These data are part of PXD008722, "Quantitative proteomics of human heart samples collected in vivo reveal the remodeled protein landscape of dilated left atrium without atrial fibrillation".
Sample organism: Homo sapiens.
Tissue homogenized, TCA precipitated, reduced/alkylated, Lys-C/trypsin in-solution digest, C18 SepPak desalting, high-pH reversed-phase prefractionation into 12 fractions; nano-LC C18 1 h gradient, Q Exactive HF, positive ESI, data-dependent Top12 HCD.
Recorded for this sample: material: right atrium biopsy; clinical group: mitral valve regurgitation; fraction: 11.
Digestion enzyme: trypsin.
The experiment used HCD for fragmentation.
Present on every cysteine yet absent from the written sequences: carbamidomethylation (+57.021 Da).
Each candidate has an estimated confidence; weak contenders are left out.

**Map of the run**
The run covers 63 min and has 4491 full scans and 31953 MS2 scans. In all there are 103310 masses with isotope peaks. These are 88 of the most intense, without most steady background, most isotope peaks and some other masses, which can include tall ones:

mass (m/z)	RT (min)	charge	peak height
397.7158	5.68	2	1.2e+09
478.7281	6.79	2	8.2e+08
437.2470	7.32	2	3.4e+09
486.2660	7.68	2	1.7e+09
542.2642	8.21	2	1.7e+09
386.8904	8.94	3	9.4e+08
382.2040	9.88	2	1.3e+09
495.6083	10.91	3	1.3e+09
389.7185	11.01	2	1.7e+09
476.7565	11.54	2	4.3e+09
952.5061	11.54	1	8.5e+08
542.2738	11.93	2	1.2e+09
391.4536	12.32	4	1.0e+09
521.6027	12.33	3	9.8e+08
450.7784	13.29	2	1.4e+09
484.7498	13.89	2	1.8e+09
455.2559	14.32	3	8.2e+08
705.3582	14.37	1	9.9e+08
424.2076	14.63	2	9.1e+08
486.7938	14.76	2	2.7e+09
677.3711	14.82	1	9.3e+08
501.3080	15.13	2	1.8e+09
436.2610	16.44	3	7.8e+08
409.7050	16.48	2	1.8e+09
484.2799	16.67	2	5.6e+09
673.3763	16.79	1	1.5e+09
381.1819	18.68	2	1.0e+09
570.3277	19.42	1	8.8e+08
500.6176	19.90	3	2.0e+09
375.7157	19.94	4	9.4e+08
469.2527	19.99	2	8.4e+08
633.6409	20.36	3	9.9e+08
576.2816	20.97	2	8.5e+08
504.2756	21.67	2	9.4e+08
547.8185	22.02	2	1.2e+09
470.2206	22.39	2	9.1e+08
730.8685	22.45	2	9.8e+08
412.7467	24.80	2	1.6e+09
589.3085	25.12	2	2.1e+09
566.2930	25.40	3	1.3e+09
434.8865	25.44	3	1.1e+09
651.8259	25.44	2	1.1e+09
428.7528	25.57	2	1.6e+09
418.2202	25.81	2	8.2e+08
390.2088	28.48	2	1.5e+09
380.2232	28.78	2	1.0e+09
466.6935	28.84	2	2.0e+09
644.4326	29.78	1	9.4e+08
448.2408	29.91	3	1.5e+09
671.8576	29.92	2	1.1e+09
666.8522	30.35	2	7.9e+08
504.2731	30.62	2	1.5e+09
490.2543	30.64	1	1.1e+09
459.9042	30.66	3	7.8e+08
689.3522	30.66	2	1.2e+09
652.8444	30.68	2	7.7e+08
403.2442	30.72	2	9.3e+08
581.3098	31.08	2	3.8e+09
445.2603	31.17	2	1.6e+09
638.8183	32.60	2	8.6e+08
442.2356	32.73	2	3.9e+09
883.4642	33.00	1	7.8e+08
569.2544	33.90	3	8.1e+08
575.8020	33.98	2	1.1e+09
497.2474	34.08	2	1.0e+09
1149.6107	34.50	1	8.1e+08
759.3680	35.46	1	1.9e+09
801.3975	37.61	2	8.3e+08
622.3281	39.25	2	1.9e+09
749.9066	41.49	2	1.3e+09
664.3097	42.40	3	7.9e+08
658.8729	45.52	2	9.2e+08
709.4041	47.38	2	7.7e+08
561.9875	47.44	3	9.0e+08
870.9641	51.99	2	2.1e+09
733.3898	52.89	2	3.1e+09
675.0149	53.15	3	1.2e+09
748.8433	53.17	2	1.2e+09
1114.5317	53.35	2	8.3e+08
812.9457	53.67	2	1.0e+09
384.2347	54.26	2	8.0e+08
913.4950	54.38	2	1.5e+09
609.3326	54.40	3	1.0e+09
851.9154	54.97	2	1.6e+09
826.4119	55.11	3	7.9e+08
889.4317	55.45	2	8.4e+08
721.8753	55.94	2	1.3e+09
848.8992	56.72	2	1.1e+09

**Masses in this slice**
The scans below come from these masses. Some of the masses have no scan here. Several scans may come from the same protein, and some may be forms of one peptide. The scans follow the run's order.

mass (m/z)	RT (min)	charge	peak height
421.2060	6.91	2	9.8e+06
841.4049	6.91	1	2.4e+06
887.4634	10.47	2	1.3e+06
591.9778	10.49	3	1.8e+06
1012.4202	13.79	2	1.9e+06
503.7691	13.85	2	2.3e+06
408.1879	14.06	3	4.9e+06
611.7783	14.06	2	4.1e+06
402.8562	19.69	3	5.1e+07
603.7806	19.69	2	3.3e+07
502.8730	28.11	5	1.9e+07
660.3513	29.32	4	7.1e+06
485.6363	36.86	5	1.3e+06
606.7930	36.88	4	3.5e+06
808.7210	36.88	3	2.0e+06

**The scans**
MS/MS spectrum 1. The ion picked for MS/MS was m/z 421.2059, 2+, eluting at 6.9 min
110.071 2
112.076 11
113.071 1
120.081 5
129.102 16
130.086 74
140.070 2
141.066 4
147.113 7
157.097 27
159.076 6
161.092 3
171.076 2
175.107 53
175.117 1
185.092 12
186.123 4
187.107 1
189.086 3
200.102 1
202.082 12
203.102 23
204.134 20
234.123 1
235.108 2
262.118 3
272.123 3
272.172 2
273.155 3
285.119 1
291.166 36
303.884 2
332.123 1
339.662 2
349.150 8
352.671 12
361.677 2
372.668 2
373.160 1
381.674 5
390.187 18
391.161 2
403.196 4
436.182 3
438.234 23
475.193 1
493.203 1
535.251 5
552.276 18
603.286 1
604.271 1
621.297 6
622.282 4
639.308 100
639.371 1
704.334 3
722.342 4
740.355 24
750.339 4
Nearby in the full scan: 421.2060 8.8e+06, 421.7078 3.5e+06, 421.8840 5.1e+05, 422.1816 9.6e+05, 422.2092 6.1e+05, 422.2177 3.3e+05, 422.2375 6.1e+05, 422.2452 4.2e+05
Peptide candidates:
* TTSNFSGK: very high
Source protein: Ribosome quality control complex subunit NEMF (NEMF, O60524)
Fragment annotation:
120.081 → immonium F
129.102 → y1-H2O
130.086 → y1-NH3
147.113 → y1
161.092 → internal-TS-CO
171.076 → internal-TS-H2O
175.107 → a2
185.092 → b2-H2O
186.123 → y2-H2O
187.107 → y2-NH3
189.086 → internal-TS
202.082 → internal-SN
203.102 → b2
204.134 → y2
234.123 → internal-NF-CO
235.108 → internal-FS
262.118 → internal-NF
272.123 → b3-H2O
273.155 → y3-H2O
291.166 → y3
349.150 → internal-SNF
361.677 → y7-H2O 2+
436.182 → internal-SNFS
438.234 → y4
535.251 → y5-NH3
552.276 → y5
621.297 → y6-H2O
622.282 → y6-NH3
639.308 → y6
722.342 → y7-H2O
740.355 → y7

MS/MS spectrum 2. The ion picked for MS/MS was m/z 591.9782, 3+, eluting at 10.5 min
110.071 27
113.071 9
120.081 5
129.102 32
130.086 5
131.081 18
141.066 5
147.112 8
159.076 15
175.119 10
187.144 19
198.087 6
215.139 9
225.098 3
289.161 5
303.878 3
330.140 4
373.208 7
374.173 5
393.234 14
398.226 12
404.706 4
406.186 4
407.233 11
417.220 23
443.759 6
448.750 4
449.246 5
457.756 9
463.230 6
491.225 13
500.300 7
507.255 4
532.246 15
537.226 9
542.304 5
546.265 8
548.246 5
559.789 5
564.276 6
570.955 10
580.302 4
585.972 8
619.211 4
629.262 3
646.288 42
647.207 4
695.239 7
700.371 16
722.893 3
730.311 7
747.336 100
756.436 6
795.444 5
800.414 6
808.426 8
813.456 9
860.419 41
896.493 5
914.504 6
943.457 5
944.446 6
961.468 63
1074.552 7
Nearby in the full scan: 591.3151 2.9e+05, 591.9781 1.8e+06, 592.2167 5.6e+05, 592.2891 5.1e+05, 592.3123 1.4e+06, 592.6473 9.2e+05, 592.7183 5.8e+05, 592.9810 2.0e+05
Peptide candidates:
* GTGNKNKITITNDQNR: very high
Source protein: Endoplasmic reticulum chaperone BiP (HSPA5, P11021)
Fragment annotation:
131.081 → a2
141.066 → b2-H2O
159.076 → b2
175.119 → y1
187.144 → internal-IT-CO
198.087 → b3-H2O
215.139 → internal-IT
289.161 → y2
330.140 → b4
374.173 → y6 2+
398.226 → b8-H2O 2+
407.233 → b8 2+
417.220 → y3
448.750 → b9-H2O 2+
449.246 → b9-NH3 2+
457.756 → b9 2+
532.246 → y4
585.972 → parent-H2O 3+
629.262 → y5-NH3
646.288 → y5
700.371 → b7
722.893 → y12 2+
730.311 → y6-NH3
747.336 → y6
795.444 → b8-H2O
800.414 → b15 2+
808.426 → y14 2+
813.456 → b8
860.419 → y7
896.493 → b9-H2O
914.504 → b9
943.457 → y8-H2O
944.446 → y8-NH3
961.468 → y8
1074.552 → y9

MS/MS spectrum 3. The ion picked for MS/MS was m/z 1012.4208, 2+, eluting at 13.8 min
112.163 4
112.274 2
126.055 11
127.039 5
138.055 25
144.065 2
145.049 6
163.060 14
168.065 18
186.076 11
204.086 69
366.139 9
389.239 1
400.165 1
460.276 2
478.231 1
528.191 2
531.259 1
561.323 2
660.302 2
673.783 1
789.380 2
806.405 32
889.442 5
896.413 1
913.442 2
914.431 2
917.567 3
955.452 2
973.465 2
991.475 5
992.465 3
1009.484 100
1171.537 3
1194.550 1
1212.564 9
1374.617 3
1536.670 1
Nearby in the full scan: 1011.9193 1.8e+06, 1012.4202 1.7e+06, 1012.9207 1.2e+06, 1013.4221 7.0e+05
Peptide candidates:
* N(HexNAc2Hex5)MTALEK selected as M+1: high
Source protein: Laminin subunit alpha-2 (LAMA2, P24043)
Fragment annotation:
138.055 → ox HexNAc fragment
144.065 → ox HexNAc fragment
168.065 → ox HexNAc-2H2O
186.076 → ox HexNAc-H2O
204.086 → ox HexNAc
366.139 → ox HexHexNAc
389.239 → y3
400.165 → b4-H2O
460.276 → y4
528.191 → ox Hex2HexNAc
531.259 → b5
561.323 → y5
660.302 → b6
806.405 → Y0
1009.484 → Y1
1212.564 → Y2
1374.617 → Y3
1536.670 → Y4

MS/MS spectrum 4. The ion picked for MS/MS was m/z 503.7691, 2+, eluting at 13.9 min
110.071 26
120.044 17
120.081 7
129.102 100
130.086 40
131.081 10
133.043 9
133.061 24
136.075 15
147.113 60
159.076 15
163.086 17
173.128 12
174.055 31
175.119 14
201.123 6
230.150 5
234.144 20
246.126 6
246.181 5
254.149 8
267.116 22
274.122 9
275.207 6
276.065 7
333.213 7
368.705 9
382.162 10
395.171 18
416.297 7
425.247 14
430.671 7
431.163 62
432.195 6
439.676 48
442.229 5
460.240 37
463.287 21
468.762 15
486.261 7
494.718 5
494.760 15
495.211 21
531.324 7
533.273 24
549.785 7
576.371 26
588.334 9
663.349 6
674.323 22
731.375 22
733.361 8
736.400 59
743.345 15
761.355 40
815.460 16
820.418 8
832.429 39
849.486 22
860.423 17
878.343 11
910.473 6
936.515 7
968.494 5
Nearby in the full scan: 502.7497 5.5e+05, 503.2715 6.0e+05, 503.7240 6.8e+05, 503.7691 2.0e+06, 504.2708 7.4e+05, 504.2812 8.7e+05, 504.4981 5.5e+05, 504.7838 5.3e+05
Peptide candidates:
* TRTWESVK: high
Source protein: ADP-sugar pyrophosphatase (NUDT5, Q9UKK9)
Fragment annotation:
129.102 → y1-H2O
130.086 → y1-NH3
147.113 → y1
246.181 → y2
333.213 → y3
494.760 → parent-H2O 2+
674.323 → b5
731.375 → y6-H2O
733.361 → a6
743.345 → b6-H2O
761.355 → b6
832.429 → a7
860.423 → b7
Apparently also in the isolation window: ASLCISTKK, 2+, precursor 504.28. Ions: b2 159.076, y2 275.207, y4 463.287, y5 576.371, y6 736.400, y7 849.486, y8 936.515

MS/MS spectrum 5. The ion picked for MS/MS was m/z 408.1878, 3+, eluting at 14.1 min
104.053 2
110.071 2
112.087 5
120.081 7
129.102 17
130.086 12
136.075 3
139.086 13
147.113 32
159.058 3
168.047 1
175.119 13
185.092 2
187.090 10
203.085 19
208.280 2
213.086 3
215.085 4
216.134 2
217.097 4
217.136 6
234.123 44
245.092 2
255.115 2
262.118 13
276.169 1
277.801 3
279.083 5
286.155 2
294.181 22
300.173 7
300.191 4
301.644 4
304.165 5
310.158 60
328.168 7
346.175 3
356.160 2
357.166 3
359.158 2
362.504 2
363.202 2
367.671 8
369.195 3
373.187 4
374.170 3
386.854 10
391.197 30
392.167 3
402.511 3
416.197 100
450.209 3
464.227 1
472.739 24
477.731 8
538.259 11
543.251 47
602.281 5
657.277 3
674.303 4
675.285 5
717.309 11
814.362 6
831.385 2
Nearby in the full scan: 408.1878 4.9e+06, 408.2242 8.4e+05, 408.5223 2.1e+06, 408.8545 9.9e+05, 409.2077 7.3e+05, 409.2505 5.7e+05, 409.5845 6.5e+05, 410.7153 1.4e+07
Peptide candidates:
* M(ox)MIPDCQRR: very high
Source protein: Tubulin-specific chaperone A (TBCA, O75347)
Fragment annotation:
104.053 → immonium M
112.087 → immonium R-NH3
175.119 → y1
215.085 → b2-CH4SO
277.801 → y6 3+
279.083 → b2
301.644 → y4-NH3 2+
310.158 → y4 2+
328.168 → b3-CH4SO
359.158 → y5-NH3 2+
367.671 → y5 2+
386.854 → parent-CH4SO 3+
392.167 → b3
402.511 → parent-NH3 3+
416.197 → y6 2+
464.227 → y7-NH3 2+
472.739 → y7 2+
538.259 → y8 2+
602.281 → y4-NH3
657.277 → internal-PDCQR
717.309 → y5-NH3
814.362 → y6-NH3
831.385 → y6

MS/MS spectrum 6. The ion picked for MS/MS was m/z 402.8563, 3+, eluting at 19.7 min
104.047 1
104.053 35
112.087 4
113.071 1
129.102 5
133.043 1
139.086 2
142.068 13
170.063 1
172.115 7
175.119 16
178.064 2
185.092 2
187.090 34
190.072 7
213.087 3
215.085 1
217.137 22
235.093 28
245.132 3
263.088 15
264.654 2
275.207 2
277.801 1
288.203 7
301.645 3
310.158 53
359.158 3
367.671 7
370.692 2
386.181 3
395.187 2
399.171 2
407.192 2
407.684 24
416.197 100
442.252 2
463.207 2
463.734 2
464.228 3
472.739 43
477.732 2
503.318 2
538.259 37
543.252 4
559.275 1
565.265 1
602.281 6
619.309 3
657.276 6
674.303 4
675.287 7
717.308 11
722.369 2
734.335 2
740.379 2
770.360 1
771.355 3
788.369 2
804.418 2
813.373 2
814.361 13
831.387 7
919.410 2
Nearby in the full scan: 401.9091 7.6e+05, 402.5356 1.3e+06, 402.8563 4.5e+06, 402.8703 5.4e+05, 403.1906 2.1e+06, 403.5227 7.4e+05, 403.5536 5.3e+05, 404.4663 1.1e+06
Compared with scan 5, this peptide measures about 15.99 Da lighter. Shared peaks include scan 5's y1, y4 2+, y5 2+, y6, y6 2+, y6 3+, y7 2+ and y8 2+. Shifted by that mass: that scan's b2 to 263.088.
Peptide candidates:
* MMIPDCQRR: very high
Source protein: Tubulin-specific chaperone A (TBCA, O75347)
Fragment annotation:
104.053 → immonium M
112.087 → immonium R-NH3
133.043 → immonium C(cam)
175.119 → y1
185.092 → internal-PD-CO
213.087 → internal-PD
217.137 → internal-MI-CO
235.093 → a2
245.132 → internal-MI
263.088 → b2
277.801 → y6 3+
301.645 → y4-NH3 2+
310.158 → y4 2+
359.158 → y5-NH3 2+
367.671 → y5 2+
407.192 → y6-H2O 2+
407.684 → y6-NH3 2+
416.197 → y6 2+
442.252 → y3-NH3
463.734 → y7-H2O 2+
464.228 → y7-NH3 2+
472.739 → y7 2+
538.259 → y8 2+
602.281 → y4-NH3
619.309 → y4
657.276 → internal-PDCQR
717.308 → y5-NH3
734.335 → y5
813.373 → y6-H2O
814.361 → y6-NH3
831.387 → y6

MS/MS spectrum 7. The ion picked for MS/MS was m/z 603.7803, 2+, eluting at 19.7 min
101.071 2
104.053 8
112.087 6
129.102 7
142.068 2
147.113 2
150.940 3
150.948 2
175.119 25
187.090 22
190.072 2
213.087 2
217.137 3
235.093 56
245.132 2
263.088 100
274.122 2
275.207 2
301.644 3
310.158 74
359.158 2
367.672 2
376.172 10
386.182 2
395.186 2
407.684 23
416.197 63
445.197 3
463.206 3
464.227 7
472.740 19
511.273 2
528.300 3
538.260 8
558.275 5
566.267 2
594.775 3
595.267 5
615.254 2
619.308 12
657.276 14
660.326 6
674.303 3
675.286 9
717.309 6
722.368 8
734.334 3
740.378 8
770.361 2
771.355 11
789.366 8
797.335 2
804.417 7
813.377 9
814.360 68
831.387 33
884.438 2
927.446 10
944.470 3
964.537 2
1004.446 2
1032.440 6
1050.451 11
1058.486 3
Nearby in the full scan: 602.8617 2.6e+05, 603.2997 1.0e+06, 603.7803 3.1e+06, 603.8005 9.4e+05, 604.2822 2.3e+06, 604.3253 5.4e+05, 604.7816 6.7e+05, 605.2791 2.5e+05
The same neutral mass as scan 6, at another charge and at about the same time. Shared peaks include scan 6's y4, y4 2+, y5, y5 2+, y6, y6 2+, y7 2+ and y8 2+.
Peptide candidates:
* MMIPDCQRR: very high
Source protein: Tubulin-specific chaperone A (TBCA, O75347)
Fragment annotation:
101.071 → immonium Q
104.053 → immonium M
112.087 → immonium R-NH3
175.119 → y1
213.087 → internal-PD
217.137 → internal-MI-CO
235.093 → a2
245.132 → internal-MI
263.088 → b2
301.644 → y4-NH3 2+
310.158 → y4 2+
359.158 → y5-NH3 2+
367.672 → y5 2+
376.172 → b3
407.684 → y6-NH3 2+
416.197 → y6 2+
445.197 → internal-CQR
464.227 → y7-NH3 2+
472.740 → y7 2+
538.260 → y8 2+
594.775 → parent-H2O 2+
595.267 → parent-NH3 2+
619.308 → y4
657.276 → internal-PDCQR
717.309 → y5-NH3
734.334 → y5
813.377 → y6-H2O
814.360 → y6-NH3
831.387 → y6
927.446 → y7-NH3
944.470 → y7
1004.446 → a8
1032.440 → b8
1058.486 → y8-NH3

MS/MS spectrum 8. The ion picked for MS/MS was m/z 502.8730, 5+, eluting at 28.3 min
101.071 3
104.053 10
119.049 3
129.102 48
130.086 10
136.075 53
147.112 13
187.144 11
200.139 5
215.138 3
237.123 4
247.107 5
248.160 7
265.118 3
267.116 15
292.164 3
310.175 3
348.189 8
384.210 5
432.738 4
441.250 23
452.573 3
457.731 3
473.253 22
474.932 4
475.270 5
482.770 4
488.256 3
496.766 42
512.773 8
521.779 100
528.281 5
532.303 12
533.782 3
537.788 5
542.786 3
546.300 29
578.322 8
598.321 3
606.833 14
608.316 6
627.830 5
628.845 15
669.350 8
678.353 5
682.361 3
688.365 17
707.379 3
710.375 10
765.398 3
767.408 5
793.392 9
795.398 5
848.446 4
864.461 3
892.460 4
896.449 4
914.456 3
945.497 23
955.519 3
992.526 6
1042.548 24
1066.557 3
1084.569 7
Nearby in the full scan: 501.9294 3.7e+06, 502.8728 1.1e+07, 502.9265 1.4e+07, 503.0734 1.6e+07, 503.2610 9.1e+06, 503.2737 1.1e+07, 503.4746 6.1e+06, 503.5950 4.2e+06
Peptide candidates: none found

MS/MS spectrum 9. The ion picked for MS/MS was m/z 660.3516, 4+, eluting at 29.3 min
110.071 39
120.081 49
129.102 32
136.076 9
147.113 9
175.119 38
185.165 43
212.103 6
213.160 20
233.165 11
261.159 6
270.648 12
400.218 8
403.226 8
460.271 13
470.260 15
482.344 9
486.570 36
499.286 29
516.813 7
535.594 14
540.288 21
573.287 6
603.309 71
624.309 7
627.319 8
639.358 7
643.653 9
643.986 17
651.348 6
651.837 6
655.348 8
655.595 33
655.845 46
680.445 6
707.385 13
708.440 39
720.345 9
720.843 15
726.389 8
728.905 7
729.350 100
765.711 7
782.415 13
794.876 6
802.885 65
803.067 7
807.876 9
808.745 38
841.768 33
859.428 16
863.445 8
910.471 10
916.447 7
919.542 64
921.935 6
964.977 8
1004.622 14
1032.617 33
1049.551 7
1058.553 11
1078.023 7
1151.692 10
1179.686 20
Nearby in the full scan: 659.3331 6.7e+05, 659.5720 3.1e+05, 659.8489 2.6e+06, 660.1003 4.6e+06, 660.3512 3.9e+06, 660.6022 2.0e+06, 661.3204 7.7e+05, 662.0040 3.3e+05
Peptide candidates:
* IVIRPEPNLFHDGREHSVHVER selected as M+2: very high
Source protein: Laminin subunit alpha-2 (LAMA2, P24043)
Fragment annotation:
110.071 → immonium H
120.081 → immonium F
175.119 → y1
185.165 → a2
212.103 → internal-PN
213.160 → b2
233.165 → b4-NH3 2+
261.159 → internal-LF
270.648 → y4 2+
403.226 → y3
460.271 → b8 2+
482.344 → b4
486.570 → y12 3+
516.813 → b9 2+
535.594 → y13 3+
540.288 → y4
573.287 → y14 3+
603.309 → y10 2+
639.358 → y5
643.653 → y16 3+
643.986 → y16 3+ isotope
655.348 → parent-H2O 4+
655.595 → parent-NH3 4+
655.845 → parent-NH3 4+ isotope
680.445 → a6
707.385 → b12-H2O 2+
708.440 → b6
720.345 → y12-H2O 2+
720.843 → y12-NH3 2+
726.389 → y6
729.350 → y12 2+
802.885 → y13 2+
808.745 → y20 3+
841.768 → y21 3+
859.428 → y14 2+
863.445 → y7
916.447 → y15 2+
919.542 → b8
964.977 → y16 2+
1004.622 → a9
1032.617 → b9
1078.023 → y18 2+
1151.692 → a10
1179.686 → b10

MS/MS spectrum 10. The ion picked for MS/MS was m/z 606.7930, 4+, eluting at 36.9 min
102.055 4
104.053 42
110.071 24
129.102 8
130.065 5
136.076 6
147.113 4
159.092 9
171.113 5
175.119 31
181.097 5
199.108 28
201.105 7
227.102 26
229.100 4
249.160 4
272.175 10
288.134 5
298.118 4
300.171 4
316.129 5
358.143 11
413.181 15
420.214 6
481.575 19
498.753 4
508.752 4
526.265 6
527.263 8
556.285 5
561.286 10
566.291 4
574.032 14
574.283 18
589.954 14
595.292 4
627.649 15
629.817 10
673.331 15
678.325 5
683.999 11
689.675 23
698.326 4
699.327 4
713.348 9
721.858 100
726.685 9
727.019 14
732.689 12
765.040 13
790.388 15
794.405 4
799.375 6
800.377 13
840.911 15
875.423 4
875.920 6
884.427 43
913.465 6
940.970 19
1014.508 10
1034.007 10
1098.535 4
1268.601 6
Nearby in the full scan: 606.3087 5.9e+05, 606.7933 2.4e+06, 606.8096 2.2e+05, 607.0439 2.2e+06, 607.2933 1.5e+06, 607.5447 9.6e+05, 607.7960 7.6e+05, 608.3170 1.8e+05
Peptide candidates:
* MPEWLSTHPSHGNRVEYLDR: very high
Source protein: Metalloendopeptidase OMA1, mitochondrial (OMA1, Q96E52)
Fragment annotation:
102.055 → immonium E
104.053 → immonium M
110.071 → immonium H
136.076 → immonium Y
159.092 → immonium W
175.119 → y1
199.108 → internal-PE-CO
201.105 → a2
227.102 → internal-PE
229.100 → b2
272.175 → internal-WL-CO
288.134 → internal-EW-CO
298.118 → internal-EW-H2O
300.171 → internal-WL
316.129 → internal-EW
358.143 → b3
413.181 → internal-PEW
420.214 → y10 3+
481.575 → y12 3+
526.265 → internal-PEWL
527.263 → y13 3+
561.286 → y9 2+
566.291 → y4
574.032 → y19 4+
574.283 → y19 4+ isotope
589.954 → y15 3+
627.649 → y16 3+
629.817 → y10 2+
673.331 → y11 2+
689.675 → y17 3+
713.348 → y12-NH3 2+
721.858 → y12 2+
732.689 → y18 3+
765.040 → y19 3+
790.388 → y13 2+
794.405 → y6
840.911 → y14 2+
875.423 → y15-H2O 2+
875.920 → y15-NH3 2+
884.427 → y15 2+
940.970 → y16 2+
1034.007 → y17 2+
1098.535 → y18 2+

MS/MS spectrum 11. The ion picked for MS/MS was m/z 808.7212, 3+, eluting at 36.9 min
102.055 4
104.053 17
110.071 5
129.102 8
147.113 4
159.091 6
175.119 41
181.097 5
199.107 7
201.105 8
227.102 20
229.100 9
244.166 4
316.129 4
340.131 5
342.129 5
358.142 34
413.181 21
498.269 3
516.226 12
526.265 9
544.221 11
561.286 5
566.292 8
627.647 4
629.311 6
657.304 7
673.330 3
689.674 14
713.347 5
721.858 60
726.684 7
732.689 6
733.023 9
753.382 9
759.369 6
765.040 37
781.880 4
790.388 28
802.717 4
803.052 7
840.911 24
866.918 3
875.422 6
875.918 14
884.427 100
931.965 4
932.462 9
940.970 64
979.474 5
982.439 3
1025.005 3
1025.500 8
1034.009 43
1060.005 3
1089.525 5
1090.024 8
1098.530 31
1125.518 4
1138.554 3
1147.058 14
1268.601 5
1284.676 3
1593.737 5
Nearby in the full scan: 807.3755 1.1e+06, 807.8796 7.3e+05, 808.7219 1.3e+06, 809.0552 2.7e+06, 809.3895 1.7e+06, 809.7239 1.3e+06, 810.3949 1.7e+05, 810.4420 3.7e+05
The same neutral mass as scan 10, at another charge and at about the same time. Recurring here: scan 10's y14 2+, y15 2+, y16 2+, y17 2+, y17 3+, y18 2+, y18 3+ and y19 3+.
Peptide candidates:
* MPEWLSTHPSHGNRVEYLDR: very high
Source protein: Metalloendopeptidase OMA1, mitochondrial (OMA1, Q96E52)
Fragment annotation:
102.055 → immonium E
104.053 → immonium M
110.071 → immonium H
159.091 → immonium W
175.119 → y1
199.107 → internal-PE-CO
201.105 → a2
227.102 → internal-PE
229.100 → b2
316.129 → internal-EW
340.131 → b3-H2O
358.142 → b3
413.181 → internal-PEW
516.226 → a4
526.265 → internal-PEWL
544.221 → b4
561.286 → y9 2+
566.292 → y4
629.311 → a5
657.304 → b5
673.330 → y11 2+
689.674 → y17 3+
713.347 → y12-NH3 2+
721.858 → y12 2+
732.689 → y18 3+
733.023 → y18 3+ isotope
765.040 → y19 3+
781.880 → y13-NH3 2+
790.388 → y13 2+
802.717 → parent-H2O 3+
803.052 → parent-NH3 3+
840.911 → y14 2+
875.422 → y15-H2O 2+
875.918 → y15-NH3 2+
884.427 → y15 2+
931.965 → y16-H2O 2+
932.462 → y16-NH3 2+
940.970 → y16 2+
982.439 → b8
1025.005 → y17-H2O 2+
1025.500 → y17-NH3 2+
1034.009 → y17 2+
1089.525 → y18-H2O 2+
1090.024 → y18-NH3 2+
1098.530 → y18 2+
1125.518 → b19 2+
1147.058 → y19 2+

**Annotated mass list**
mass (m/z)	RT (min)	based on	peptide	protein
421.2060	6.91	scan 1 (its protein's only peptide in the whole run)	TTSNFSGK	NEMF (rests on one peptide)
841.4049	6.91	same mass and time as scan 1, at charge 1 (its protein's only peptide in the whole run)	TTSNFSGK	NEMF (rests on one peptide)
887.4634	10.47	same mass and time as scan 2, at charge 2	GTGNKNKITITNDQNR	HSPA5
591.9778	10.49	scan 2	GTGNKNKITITNDQNR	HSPA5
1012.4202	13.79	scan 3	N(HexNAc2Hex5)MTALEK selected as M+1	LAMA2
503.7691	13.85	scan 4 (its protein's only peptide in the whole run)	TRTWESVK	NUDT5 (rests on one peptide)
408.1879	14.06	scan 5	M(ox)MIPDCQRR	TBCA
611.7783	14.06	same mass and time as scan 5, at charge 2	M(ox)MIPDCQRR	TBCA
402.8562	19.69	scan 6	MMIPDCQRR	TBCA
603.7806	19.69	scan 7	MMIPDCQRR	TBCA
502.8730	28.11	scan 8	unlabelled	-
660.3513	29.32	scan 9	IVIRPEPNLFHDGREHSVHVER selected as M+2	LAMA2
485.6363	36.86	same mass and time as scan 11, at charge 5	MPEWLSTHPSHGNRVEYLDR	OMA1
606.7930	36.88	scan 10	MPEWLSTHPSHGNRVEYLDR	OMA1
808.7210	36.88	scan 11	MPEWLSTHPSHGNRVEYLDR	OMA1

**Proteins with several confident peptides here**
- Scans 3 and 9: 2 peptides of Laminin subunit alpha-2 (LAMA2, P24043). These scans cover residues 1810-1816 and 2609-2630 of its 3122 residues.